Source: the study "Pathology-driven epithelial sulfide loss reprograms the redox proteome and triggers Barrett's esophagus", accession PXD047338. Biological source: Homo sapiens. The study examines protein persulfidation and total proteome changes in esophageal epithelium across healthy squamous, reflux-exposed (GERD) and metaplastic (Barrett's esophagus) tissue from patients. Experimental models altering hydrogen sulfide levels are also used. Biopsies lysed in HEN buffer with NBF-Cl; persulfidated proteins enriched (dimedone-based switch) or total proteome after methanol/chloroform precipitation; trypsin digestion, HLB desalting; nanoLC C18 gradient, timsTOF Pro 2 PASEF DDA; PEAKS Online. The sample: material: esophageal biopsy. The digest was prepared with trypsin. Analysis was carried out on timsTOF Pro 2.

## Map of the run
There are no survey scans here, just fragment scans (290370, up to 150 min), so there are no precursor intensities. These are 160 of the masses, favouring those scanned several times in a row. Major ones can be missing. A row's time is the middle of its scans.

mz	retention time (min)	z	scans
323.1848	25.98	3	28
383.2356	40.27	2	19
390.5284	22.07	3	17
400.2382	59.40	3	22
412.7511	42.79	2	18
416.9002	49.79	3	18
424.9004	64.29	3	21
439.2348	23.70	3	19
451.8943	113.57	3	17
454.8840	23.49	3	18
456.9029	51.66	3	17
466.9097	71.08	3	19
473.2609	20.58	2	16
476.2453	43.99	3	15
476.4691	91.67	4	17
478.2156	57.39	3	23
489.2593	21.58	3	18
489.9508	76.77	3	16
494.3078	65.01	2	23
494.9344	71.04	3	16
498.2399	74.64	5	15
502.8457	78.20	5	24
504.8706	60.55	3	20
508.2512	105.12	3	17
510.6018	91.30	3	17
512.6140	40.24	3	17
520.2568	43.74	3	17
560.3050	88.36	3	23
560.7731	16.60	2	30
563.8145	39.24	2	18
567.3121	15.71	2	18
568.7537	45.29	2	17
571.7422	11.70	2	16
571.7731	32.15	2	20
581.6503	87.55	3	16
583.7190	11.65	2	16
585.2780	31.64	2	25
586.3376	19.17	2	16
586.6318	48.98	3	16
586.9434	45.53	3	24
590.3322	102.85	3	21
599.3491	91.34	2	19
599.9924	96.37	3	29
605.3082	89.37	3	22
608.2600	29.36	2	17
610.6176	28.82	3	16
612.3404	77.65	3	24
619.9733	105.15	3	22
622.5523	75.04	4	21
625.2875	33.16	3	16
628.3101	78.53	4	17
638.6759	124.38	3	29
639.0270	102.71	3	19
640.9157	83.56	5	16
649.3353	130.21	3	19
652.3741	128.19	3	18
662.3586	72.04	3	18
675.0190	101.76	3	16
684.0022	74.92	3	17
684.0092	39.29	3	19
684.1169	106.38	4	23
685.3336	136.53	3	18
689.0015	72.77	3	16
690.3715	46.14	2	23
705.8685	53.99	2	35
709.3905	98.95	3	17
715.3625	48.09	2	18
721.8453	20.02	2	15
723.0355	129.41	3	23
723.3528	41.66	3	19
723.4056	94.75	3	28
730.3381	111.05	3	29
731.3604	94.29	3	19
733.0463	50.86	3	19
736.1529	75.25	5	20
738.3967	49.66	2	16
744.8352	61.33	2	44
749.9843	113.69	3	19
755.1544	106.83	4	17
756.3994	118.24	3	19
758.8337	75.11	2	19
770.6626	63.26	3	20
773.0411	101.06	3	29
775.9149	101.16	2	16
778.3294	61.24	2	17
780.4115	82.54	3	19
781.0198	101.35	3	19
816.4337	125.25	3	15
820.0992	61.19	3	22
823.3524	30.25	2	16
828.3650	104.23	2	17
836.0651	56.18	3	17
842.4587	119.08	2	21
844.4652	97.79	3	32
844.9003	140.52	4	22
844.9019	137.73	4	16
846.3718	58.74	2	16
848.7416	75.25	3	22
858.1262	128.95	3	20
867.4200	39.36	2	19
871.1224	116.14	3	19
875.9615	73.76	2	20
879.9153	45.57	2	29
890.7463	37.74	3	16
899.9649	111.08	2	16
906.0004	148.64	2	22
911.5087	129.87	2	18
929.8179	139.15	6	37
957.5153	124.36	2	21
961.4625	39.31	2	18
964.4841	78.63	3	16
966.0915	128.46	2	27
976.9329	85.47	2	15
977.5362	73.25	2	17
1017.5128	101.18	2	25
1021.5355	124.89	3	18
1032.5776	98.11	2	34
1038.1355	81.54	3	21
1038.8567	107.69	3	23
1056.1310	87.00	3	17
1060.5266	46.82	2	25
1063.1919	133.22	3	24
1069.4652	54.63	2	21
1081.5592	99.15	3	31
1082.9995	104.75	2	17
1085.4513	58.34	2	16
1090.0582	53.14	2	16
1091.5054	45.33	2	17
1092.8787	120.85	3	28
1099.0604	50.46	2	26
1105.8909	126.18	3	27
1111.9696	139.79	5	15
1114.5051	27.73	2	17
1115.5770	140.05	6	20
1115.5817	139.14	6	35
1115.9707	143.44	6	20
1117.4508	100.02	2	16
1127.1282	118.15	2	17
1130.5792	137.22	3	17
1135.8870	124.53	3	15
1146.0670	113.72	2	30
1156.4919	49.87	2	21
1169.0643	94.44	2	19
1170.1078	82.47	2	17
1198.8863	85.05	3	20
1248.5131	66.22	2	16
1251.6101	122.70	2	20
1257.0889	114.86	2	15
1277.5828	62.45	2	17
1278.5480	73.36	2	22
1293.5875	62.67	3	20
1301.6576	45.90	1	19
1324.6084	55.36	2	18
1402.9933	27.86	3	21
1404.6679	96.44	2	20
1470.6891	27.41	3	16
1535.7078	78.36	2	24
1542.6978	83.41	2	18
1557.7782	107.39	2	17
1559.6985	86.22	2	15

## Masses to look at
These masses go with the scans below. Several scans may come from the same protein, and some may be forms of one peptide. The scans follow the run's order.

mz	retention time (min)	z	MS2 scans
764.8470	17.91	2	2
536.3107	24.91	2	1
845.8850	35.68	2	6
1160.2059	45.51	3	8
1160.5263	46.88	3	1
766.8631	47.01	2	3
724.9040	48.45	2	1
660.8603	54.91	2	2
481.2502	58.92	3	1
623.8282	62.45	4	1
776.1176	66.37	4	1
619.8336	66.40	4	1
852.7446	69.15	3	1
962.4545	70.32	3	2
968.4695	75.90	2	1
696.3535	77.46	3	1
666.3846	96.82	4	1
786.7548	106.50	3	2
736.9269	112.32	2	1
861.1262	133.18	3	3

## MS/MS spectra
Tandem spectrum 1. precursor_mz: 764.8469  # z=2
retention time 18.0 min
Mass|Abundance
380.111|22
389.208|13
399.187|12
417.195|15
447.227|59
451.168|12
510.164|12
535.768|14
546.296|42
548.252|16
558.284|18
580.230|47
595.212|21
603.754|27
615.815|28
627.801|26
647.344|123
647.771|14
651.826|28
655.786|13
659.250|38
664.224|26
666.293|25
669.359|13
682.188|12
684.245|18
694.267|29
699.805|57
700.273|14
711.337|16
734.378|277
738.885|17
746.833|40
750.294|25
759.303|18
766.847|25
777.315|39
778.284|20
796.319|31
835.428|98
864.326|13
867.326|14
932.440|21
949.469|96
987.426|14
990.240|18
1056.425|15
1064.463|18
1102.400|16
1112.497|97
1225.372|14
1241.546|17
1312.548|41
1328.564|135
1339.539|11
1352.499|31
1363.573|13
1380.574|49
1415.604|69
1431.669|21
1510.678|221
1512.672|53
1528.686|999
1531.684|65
Ranking:
1) LSSEM[+31.9898]NTSTVNSAR - 0.90
From: Lamin-B1 (LMNB1, P20700)
Annotated peaks:
ion	m/z
SEM[+31.9898] internal	380.111
b4-H2O	399.187
b4	417.195
y4	447.227
y5	546.296
b5	580.230
y6	647.344
y12-H2O²⁺	655.786
b6	694.267
y13-NH3²⁺	699.805
y7	734.378
b7-H2O	777.315
b7-NH3	778.284
y8	835.428
b8-H2O	864.326
y9-NH3	932.440
y9	949.469
b10-H2O	1064.463
y10	1112.497
y11	1241.546
y12	1328.564
y13	1415.604
prec	1528.686

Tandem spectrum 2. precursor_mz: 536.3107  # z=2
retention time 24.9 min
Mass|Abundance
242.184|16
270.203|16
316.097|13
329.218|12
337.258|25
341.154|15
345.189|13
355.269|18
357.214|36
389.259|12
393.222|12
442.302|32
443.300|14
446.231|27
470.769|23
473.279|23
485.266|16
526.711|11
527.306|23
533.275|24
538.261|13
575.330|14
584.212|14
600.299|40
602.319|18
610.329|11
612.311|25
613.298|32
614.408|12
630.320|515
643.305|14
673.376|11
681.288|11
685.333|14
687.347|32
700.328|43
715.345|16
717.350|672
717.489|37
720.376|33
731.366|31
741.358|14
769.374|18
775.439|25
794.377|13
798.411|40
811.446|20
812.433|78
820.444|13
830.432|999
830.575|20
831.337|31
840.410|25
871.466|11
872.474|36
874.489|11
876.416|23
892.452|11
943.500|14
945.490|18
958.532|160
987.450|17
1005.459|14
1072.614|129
Ranking:
1) LKLSPSPSSR - 0.99
From: Lamin-B1 (LMNB1, P20700) (or a close relative)
Annotated peaks:
ion	m/z
b2	242.184
KLS internal	329.218
b3-H2O	337.258
b3	355.269
b4	442.302
y4	446.231
y9-H2O²⁺	470.769
prec-H2O²⁺	527.306
y5	533.275
y6-H2O	612.311
y6-NH3	613.298
y6	630.320
y7-NH3	700.328
y7	717.350
y8-H2O	812.433
y8	830.432
y9	958.532

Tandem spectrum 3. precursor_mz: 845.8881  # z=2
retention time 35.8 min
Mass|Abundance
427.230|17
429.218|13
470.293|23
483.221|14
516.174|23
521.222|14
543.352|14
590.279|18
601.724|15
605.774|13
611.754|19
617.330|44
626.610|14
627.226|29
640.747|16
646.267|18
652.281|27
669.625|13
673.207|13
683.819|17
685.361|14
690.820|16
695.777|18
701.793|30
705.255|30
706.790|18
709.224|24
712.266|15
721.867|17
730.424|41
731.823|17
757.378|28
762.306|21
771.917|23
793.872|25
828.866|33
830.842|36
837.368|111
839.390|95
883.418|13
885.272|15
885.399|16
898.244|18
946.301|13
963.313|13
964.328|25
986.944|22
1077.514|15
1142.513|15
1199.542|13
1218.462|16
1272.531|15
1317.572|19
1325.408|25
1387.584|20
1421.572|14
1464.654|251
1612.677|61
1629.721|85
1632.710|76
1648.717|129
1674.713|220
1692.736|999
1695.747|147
Ranking: none found

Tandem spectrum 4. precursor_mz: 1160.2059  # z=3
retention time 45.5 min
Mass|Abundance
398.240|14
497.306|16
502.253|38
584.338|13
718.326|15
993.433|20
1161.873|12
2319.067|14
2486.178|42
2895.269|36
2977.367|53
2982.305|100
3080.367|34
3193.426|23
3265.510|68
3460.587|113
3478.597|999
Ranking:
1) NVALVSGDTENAKGQGEQGSTGGTNISSTSEPKEE - 0.60
2) other - 0.40
From: Extracellular matrix protein 1 (ECM1, Q16610), if the peptide is right
Annotated peaks:
ion	m/z
b4	398.240
b5	497.306
y4	502.253
b6	584.338
y6	718.326
y9	993.433
b26	2486.178
y29	2895.269
b31	2977.367
y30	2982.305
y33	3265.510
prec	3478.597

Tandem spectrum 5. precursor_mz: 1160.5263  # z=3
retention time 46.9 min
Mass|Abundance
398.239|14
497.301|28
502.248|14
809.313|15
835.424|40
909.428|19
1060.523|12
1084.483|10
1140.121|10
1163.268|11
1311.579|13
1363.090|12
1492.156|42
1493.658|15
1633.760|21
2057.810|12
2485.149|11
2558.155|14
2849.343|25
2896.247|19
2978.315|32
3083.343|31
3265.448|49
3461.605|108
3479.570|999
Ranking:
1) NVALVSGDTEN[+0.9840]AKGQGEQGSTGGTNISSTSEPKEE - 0.30
2) NVALVSGDTENAKGQGEQGSTGGTN[+0.9840]ISSTSEPKEE - 0.15
3) other - 0.55
From: Extracellular matrix protein 1 (ECM1, Q16610), if the peptide is right
Annotated peaks for the leading candidate:
ion	m/z
b4	398.239
b5	497.301
y4	502.248
b11-NH3	1084.483
y30²⁺	1492.156
y33²⁺	1633.760
b30	2849.343
y29	2896.247
b31	2978.315
prec	3479.570

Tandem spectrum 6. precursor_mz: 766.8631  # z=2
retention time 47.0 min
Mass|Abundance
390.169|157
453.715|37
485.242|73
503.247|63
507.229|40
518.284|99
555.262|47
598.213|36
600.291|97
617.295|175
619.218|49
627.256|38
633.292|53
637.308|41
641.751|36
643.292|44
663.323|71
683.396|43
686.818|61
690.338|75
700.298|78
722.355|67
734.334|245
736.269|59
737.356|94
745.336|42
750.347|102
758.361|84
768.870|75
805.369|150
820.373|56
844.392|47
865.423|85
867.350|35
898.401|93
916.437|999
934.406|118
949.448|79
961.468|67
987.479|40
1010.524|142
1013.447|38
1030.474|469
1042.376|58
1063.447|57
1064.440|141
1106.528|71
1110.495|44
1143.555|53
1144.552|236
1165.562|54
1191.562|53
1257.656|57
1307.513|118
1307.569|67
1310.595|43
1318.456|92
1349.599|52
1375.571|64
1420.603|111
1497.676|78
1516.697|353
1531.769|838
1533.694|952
Ranking:
1) EM[+15.9949]ILNPEGDVNSAK - 0.90
From: RNA-binding protein 12 (RBM12, Q9NTZ6)
Annotated peaks:
ion	m/z
b3	390.169
b4-H2O	485.242
b4	503.247
y10-NH3²⁺	507.229
y5	518.284
b5	617.295
y7	690.338
prec-NH3²⁺	758.361
y9	916.437
y10-NH3	1013.447
y10	1030.474
y11	1143.555

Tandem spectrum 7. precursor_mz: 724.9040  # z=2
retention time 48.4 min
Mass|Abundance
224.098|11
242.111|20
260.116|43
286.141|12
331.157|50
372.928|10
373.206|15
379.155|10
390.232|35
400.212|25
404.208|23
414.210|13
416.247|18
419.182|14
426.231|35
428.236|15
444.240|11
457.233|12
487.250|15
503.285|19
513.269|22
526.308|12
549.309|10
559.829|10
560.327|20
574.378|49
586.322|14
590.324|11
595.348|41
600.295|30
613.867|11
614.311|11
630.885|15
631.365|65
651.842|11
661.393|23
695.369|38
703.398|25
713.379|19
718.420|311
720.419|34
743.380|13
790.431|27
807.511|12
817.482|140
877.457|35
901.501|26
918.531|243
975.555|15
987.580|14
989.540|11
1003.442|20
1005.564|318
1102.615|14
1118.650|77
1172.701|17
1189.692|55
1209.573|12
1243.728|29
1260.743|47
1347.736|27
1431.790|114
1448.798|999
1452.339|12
Ranking:
1) TSAALSTVGSAISRK - 0.99
From: Tumor protein D54 (TPD52L2, O43399)
Annotated peaks:
ion	m/z
b3-H2O	242.111
b4	331.157
ALST internal	373.206
a5	416.247
b5-H2O	426.231
b5	444.240
y10²⁺	503.285
b6-H2O	513.269
y11²⁺	559.829
y5	574.378
y12²⁺	595.348
b7-H2O	614.311
b14²⁺	651.842
y6	661.393
b8-H2O	713.379
y7	718.420
y8	817.482
y9-NH3	901.501
y9	918.531
y10	1005.564
y11	1118.650
y12	1189.692
y13	1260.743
y14	1347.736
prec	1448.798

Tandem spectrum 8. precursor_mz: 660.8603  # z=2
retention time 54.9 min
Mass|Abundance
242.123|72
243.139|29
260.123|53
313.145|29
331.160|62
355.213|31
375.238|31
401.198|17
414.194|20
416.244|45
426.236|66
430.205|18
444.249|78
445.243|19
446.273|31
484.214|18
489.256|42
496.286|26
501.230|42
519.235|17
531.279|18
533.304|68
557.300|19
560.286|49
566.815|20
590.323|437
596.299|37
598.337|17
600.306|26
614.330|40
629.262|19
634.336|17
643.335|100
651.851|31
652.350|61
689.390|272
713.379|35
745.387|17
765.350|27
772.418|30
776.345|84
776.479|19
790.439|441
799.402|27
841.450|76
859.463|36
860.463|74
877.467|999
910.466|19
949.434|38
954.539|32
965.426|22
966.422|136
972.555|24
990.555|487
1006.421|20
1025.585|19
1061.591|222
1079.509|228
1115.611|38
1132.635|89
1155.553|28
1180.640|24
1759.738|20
Against scan 7, this peptide measures about 128.09 Da lighter. Recurring here: that scan's b4 and b5. Shifted by that mass: scan 7's y6 to 533.304 (y5 here), y7 to 590.323 (y6 here), y8 to 689.390 (y7 here), y9 to 790.439 (y8 here), y10 to 877.467 (y9 here).
Ranking:
1) TSAALSTVGSAISR - 0.99
From: Tumor protein D54 (TPD52L2, O43399)
Annotated peaks:
ion	m/z
b3	260.123
b4-H2O	313.145
b4	331.160
y3	375.238
b5-H2O	426.236
b5	444.249
y4	446.273
b6	531.279
y5	533.304
y12²⁺	566.815
y6	590.323
prec-H2O²⁺	651.851
prec-NH3²⁺	652.350
y7	689.390
b8-H2O	713.379
y8-H2O	772.418
y8	790.439
y9-H2O	859.463
y9	877.467
y10-H2O	972.555
y10	990.555
y11	1061.591
y12-NH3	1115.611
y12	1132.635

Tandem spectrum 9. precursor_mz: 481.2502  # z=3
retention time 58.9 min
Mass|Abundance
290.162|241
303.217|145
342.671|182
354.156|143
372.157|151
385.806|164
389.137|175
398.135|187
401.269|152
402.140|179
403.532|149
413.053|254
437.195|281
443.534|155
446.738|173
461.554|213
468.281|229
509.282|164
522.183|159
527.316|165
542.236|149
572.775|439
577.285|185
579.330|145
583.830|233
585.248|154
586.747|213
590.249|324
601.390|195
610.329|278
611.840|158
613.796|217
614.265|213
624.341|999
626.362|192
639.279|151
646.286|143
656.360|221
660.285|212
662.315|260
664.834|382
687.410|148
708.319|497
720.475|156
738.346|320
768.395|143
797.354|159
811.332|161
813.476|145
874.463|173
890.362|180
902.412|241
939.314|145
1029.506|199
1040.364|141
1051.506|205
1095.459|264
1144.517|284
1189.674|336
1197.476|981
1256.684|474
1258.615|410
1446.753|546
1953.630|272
Ranking:
1) LALDM[+31.9898]EISAYRK - 0.40
2) other - 0.60
From: Lamin-B1 (LMNB1, P20700), if the peptide is right
Annotated peaks:
ion	m/z
y2	303.217
y9²⁺	572.775
y5	624.341
y11²⁺	664.834
y8	1029.506
y9	1144.517

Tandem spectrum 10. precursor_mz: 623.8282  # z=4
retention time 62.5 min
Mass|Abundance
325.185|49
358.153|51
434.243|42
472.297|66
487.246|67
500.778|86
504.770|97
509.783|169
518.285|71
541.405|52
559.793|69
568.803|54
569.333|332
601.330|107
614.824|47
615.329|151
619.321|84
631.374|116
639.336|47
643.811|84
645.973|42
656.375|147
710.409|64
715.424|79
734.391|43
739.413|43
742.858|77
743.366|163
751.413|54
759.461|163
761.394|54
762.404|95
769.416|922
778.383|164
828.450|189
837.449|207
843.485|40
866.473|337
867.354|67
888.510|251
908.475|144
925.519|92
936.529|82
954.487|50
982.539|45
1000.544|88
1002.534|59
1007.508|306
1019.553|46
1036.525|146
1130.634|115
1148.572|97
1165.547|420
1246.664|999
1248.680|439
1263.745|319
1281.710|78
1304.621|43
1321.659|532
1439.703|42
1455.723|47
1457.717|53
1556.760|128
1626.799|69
Ranking:
1) QLRPEHFQEVGYAAPP[+15.9949]SPPLSR - 0.90
From: Extracellular matrix protein 1 (ECM1, Q16610)
Annotated peaks:
ion	m/z
y4	472.297
y10²⁺	504.770
y5	569.333
y12²⁺	614.824
prec-H2O⁴⁺	619.321
y6-NH3	639.336
y6	656.375
b12²⁺	742.858
y7-H2O	751.413
b6	761.394
y7	769.416
b13²⁺	778.383
y8	866.473
b7	908.475
b8	1036.525
b11-NH3	1304.621
b11	1321.659
y14-NH3	1439.703
b14	1626.799

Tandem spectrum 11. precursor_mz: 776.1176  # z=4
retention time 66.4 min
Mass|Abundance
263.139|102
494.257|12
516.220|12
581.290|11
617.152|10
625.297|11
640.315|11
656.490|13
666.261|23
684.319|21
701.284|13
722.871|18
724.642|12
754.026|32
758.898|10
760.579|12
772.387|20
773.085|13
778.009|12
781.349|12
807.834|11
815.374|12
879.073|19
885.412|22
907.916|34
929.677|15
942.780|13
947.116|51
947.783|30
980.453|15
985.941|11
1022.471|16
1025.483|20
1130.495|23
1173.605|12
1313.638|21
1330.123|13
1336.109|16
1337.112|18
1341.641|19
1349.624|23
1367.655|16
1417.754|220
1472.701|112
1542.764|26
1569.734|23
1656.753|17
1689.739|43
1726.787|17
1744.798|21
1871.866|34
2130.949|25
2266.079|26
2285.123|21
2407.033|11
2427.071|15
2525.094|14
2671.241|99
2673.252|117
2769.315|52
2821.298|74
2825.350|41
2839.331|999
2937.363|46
Ranking:
1) SKVVGDREN[+0.9840]GSDNLPSSAGSGDKPLSDPAPF - 0.55
2) SKVVGDRENGSDN[+0.9840]LPSSAGSGDKPLSDPAPF - 0.15
3) other - 0.30
From: Tumor protein D54 (TPD52L2, O43399), if the peptide is right
Annotated peaks for the leading candidate:
ion	m/z
y2	263.139
PLSDPA internal	581.290
b18²⁺	907.916
b29³⁺	947.116
b27²⁺	1336.109
y14-NH3	1341.641
b14	1472.701
b15	1569.734
b17-NH3	1726.787
b19	1871.866
b22	2130.949
b27	2671.241
b29-H2O	2821.298
b29	2839.331

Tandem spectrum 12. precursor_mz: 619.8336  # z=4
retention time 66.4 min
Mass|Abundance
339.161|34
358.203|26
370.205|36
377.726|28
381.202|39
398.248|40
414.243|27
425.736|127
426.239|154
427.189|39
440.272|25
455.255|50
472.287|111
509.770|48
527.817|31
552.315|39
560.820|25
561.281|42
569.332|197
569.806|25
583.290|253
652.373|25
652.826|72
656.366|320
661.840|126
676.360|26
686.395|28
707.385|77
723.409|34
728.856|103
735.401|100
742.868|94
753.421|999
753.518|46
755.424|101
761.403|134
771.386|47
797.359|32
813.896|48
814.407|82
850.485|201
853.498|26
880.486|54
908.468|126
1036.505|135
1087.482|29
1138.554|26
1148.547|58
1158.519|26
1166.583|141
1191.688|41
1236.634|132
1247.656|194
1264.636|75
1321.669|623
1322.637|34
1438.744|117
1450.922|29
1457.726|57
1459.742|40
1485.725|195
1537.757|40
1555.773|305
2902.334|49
Against scan 10, the neutral mass is about 15.98 Da lighter. Recurring here: scan 10's b6, b7, b11, b12²⁺, y4, y5 and y6. Shifted by that mass: scan 10's y7 to 753.421, y8 to 850.485.
Ranking:
1) QLRPEHFQEVGYAAPPSPPLSR - 0.90
From: Extracellular matrix protein 1 (ECM1, Q16610)
Annotated peaks:
ion	m/z
y3-NH3	358.203
b6²⁺	381.202
b3	398.248
y8²⁺	425.736
y4-NH3	455.255
y4	472.287
b8-H2O²⁺	509.770
y5-NH3	552.315
y5	569.332
y11-NH3²⁺	569.806
b9²⁺	583.290
b11-NH3²⁺	652.826
y6	656.366
y7-H2O	735.401
b12²⁺	742.868
y7	753.421
b6	761.403
b14²⁺	813.896
y8	850.485
b7	908.468
b9-NH3	1148.547
a10	1236.634
b10	1264.636
b11	1321.669
b13-H2O	1537.757
b13	1555.773

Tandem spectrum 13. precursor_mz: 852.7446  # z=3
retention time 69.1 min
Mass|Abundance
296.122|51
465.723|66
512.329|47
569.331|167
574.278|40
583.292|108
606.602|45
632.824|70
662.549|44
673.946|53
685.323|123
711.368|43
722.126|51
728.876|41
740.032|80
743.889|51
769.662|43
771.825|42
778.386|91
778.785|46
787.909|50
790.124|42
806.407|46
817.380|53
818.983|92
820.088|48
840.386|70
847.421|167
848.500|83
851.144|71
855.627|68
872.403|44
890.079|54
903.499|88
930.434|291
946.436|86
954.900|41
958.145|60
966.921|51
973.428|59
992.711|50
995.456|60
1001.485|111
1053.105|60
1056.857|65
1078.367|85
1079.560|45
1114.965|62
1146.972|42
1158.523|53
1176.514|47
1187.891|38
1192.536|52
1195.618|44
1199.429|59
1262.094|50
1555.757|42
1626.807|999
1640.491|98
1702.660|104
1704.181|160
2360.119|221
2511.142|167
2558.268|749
Relative to scan 12, the neutral mass is about 79.91 Da heavier. Shared peaks include scan 12's b9²⁺, b13 and y5.
Ranking:
1) QLRPEHFQEVGYAAPPS[+79.9663]PPLSR - 0.60
2) other - 0.40
From: Extracellular matrix protein 1 (ECM1, Q16610), if the peptide is right
Annotated peaks:
ion	m/z
y8²⁺	465.723
y5	569.331
b9-H2O²⁺	574.278
b9²⁺	583.292
b10²⁺	632.824
b13²⁺	778.386
prec-H3PO4³⁺	820.088
y9-H3PO4	903.499
y8	930.434
y9	1001.485
b13	1555.757
b14	1626.807

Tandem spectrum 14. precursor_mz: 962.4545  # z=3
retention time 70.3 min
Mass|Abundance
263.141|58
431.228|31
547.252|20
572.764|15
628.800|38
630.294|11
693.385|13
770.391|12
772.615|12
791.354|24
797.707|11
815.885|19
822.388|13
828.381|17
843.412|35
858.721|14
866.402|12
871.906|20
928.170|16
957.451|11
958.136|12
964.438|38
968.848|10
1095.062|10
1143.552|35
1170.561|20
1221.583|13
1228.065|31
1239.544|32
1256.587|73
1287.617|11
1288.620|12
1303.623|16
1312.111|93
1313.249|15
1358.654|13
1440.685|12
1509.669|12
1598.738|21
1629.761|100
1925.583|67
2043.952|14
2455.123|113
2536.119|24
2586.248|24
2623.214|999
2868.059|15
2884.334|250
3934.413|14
Ranking:
1) VVGDRENGSDNLPSSAGSGDKPLSDPAPF - 0.90
From: Tumor protein D54 (TPD52L2, O43399)
Annotated peaks:
ion	m/z
y2	263.141
y4	431.228
b12²⁺	628.800
b7	770.391
b16-NH3²⁺	791.354
b17²⁺	828.381
y8	843.412
b18²⁺	871.906
y11	1143.552
b24²⁺	1170.561
b25²⁺	1228.065
b12-NH3	1239.544
b12	1256.587
y13	1287.617
y13 iso1	1288.620
b27-NH3²⁺	1303.623
b27²⁺	1312.111
y14	1358.654
b14	1440.685
b15-H2O	1509.669
b16	1598.738
y17	1629.761
b25	2455.123
b27	2623.214

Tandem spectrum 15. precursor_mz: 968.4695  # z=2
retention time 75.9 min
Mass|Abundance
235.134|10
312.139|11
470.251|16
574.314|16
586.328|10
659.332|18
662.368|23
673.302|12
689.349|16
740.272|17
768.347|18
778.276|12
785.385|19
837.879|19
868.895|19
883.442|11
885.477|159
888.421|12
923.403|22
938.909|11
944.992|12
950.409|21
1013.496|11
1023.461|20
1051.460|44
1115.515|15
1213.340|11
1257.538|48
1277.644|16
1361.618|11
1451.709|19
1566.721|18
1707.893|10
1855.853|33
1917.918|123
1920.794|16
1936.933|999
Ranking:
1) GLLSDSM[+31.9898]TDVPVDTGVAAR - 0.35
2) other - 0.65
From: Tumor protein D54 (TPD52L2, O43399), if the peptide is right
Annotated peaks:
ion	m/z
y7	689.349
y9	885.477
a10	1023.461
b10	1051.460

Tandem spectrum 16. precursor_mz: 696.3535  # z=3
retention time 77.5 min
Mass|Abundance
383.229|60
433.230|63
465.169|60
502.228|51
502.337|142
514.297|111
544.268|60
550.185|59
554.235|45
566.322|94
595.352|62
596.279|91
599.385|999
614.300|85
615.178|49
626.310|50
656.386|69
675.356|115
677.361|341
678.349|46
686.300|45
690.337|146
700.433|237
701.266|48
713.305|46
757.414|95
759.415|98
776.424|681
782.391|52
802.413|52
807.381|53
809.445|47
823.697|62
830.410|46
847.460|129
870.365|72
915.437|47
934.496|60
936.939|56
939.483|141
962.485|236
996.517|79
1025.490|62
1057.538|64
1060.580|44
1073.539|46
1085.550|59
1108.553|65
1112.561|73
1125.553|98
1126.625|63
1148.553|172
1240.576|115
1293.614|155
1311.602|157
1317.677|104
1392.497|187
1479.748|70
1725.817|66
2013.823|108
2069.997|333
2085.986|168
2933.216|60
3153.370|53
Ranking:
1) KGNTLYVYGEDM[+15.9949]TPTLLR - 0.99
From: Negative elongation factor E (NELFE, P18615)
Annotated peaks:
ion	m/z
y4	502.337
b5	514.297
y5	599.385
b6	677.361
prec-H2O³⁺	690.337
y6	700.433
b7-NH3	759.415
b7	776.424
y7	847.460
b8	939.483
y8	962.485
b9	996.517
y9-H2O	1073.539
b10	1125.553
y10	1148.553
b11	1240.576
y11-H2O	1293.614
y11	1311.602

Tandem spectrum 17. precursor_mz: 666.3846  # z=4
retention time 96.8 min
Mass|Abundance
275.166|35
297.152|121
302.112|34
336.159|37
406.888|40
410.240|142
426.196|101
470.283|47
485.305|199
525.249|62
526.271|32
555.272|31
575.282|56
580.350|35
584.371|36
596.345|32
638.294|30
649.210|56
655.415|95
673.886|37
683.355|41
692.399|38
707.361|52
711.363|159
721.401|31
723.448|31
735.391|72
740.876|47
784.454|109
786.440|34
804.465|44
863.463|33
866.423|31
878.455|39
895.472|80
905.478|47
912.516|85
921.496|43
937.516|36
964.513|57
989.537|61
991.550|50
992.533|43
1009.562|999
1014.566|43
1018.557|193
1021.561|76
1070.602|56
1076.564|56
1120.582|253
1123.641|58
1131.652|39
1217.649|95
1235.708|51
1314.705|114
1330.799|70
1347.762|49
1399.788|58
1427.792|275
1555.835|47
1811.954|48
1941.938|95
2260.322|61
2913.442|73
Ranking:
1) LLPAQLPAEKEVGPPLPQEAVPLQK - 0.90
From: Extracellular matrix protein 1 (ECM1, Q16610)
Annotated peaks:
ion	m/z
y2	275.166
LPAQ internal	410.240
PQEA internal	426.196
y4	485.305
PAEKE internal	555.272
y5	584.371
y6	655.415
b13²⁺	673.886
y7	784.454
y8-NH3	895.472
y8	912.516
y17-NH3²⁺	921.496
y9-H2O	991.550
y9-NH3	992.533
y9	1009.562
y20²⁺	1070.602

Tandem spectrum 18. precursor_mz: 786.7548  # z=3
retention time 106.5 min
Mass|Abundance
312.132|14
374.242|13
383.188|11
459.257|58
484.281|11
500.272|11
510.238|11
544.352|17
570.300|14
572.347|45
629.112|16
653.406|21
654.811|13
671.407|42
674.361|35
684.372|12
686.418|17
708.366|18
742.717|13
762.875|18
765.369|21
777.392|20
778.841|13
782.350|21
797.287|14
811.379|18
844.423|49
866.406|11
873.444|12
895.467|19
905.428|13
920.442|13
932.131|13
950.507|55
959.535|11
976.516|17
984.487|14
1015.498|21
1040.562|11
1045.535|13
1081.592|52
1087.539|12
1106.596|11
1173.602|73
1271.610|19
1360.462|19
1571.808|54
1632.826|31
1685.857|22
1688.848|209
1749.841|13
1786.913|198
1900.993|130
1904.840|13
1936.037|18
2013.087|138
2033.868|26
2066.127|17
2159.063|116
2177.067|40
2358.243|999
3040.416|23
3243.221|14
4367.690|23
Ranking:
1) TPFLLVGTQIDLRDDPSTIEK - 0.90
From: Cell division control protein 42 homolog (CDC42, P60953)
Annotated peaks:
ion	m/z
FLL internal	374.242
b4	459.257
b5	572.347
b6-H2O	653.406
b6	671.407
y6	674.361
y15²⁺	844.423
y17²⁺	950.507
b18-H2O²⁺	976.516
b20²⁺	1106.596
y10	1173.602
y11-NH3	1271.610
y16	1786.913
y18	2013.087
prec	2358.243

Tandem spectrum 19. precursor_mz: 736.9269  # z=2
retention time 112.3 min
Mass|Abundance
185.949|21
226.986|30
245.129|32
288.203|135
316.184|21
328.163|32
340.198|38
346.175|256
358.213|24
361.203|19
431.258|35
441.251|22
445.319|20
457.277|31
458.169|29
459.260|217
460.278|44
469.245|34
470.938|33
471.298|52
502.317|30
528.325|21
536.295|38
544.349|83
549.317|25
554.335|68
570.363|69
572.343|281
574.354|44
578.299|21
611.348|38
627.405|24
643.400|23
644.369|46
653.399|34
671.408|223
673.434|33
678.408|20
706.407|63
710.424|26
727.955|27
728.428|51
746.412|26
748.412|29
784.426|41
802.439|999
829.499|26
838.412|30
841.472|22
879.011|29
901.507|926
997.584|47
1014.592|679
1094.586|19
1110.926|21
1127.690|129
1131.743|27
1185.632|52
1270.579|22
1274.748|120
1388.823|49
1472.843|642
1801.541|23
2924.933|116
Relative to scan 18, this peptide measures about 885.40 Da lighter. Recurring here: scan 18's b4, b5 and b6. Shifted by that mass: scan 18's y10 to 288.203 (y2 here), y16 to 901.507 (y8 here), y18 to 1127.690 (y10 here).
Ranking:
1) TPFLLVGTQIDLR - 0.99
From: Cell division control protein 42 homolog (CDC42, P60953)
Annotated peaks:
ion	m/z
PF internal	245.129
y2	288.203
b3-H2O	328.163
b3	346.175
PFL internal	358.213
b4-H2O	441.251
b4	459.260
PFLL internal	471.298
a5	544.349
b5-H2O	554.335
PFLLV internal	570.363
b5	572.343
y5	644.369
b6-H2O	653.399
b6	671.408
b7-H2O	710.424
b7	728.428
y7-H2O	784.426
y7	802.439
y8	901.507
y9	1014.592
y10	1127.690
b11	1185.632
y11	1274.748
prec	1472.843

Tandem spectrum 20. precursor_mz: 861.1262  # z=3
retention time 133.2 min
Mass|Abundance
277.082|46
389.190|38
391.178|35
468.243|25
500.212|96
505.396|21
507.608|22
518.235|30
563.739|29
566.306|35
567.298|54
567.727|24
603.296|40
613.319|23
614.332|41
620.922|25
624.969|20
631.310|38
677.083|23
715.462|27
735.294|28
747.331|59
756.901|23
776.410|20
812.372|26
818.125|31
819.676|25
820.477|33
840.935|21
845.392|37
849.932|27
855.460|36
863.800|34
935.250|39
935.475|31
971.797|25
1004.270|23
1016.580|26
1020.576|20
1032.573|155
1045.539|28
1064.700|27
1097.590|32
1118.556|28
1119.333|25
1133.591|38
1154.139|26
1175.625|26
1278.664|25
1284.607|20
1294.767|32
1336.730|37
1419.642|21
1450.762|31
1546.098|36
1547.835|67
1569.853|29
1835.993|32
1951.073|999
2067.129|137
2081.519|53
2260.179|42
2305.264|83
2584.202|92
Ranking:
1) EM[+15.9949]IQLPGARPILDPVDFLGLQDK - 0.90
From: NADPH:adrenodoxin oxidoreductase, mitochondrial (FDXR, P22570)
Annotated peaks:
ion	m/z
b2	277.082
y8²⁺	468.243
b4-H2O	500.212
b4	518.235
y10²⁺	566.306
b5	631.310
y14-H2O²⁺	776.410
prec-NH3³⁺	855.460
y8	935.475
y19²⁺	1032.573
b13	1450.762
b14	1547.835
y14	1569.853
y17-H2O	1835.993
y18	1951.073
y21	2305.264

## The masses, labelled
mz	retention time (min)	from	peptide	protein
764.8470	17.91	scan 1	LSSEM[+31.9898]NTSTVNSAR	LMNB1
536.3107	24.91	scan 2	LKLSPSPSSR	LMNB1 (or a close relative)
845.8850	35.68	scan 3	unassigned	-
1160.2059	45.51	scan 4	NVALVSGDTENAKGQGEQGSTGGTNISSTSEPKEE (uncertain)	ECM1, if the peptide is right
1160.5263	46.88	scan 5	NVALVSGDTEN[+0.9840]AKGQGEQGSTGGTNISSTSEPKEE (only a guess)	ECM1, if the peptide is right
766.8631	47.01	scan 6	EM[+15.9949]ILNPEGDVNSAK	RBM12
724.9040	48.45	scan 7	TSAALSTVGSAISRK	TPD52L2
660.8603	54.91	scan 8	TSAALSTVGSAISR	TPD52L2
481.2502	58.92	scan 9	LALDM[+31.9898]EISAYRK (only a guess)	LMNB1, if the peptide is right
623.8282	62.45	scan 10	QLRPEHFQEVGYAAPP[+15.9949]SPPLSR	ECM1
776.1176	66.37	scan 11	SKVVGDREN[+0.9840]GSDNLPSSAGSGDKPLSDPAPF (uncertain)	TPD52L2, if the peptide is right
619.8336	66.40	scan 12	QLRPEHFQEVGYAAPPSPPLSR	ECM1
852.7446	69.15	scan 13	QLRPEHFQEVGYAAPPS[+79.9663]PPLSR (uncertain)	ECM1, if the peptide is right
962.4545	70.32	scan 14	VVGDRENGSDNLPSSAGSGDKPLSDPAPF	TPD52L2
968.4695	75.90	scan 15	GLLSDSM[+31.9898]TDVPVDTGVAAR (only a guess)	TPD52L2, if the peptide is right
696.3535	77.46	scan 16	KGNTLYVYGEDM[+15.9949]TPTLLR	NELFE
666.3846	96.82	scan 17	LLPAQLPAEKEVGPPLPQEAVPLQK	ECM1
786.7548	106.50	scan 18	TPFLLVGTQIDLRDDPSTIEK	CDC42
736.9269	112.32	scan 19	TPFLLVGTQIDLR	CDC42
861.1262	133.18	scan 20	EM[+15.9949]IQLPGARPILDPVDFLGLQDK	FDXR

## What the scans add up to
- Scans 1 and 2: 2 peptides of Lamin-B1 (LMNB1, P20700). These scans cover residues 277-290 and 388-397 of its 586 residues. 1 of the peptides could also come from a close relative. Scan 9 may belong here too.
- Scans 7, 8 and 14: 3 peptides of Tumor protein D54 (TPD52L2, O43399). These scans cover residues 140-154 and 178-206 of its 206 residues. Scans 11 and 15 may belong here too.
- Scans 10, 12 and 17: 2 peptides of Extracellular matrix protein 1 (ECM1, Q16610). These scans cover residues 32-53 and 91-115 of its 540 residues. Scans 4, 5 and 13 may belong here too.
- Scans 18 and 19: 2 peptides of Cell division control protein 42 homolog (CDC42, P60953). These scans cover residues 108-128 of its 191 residues.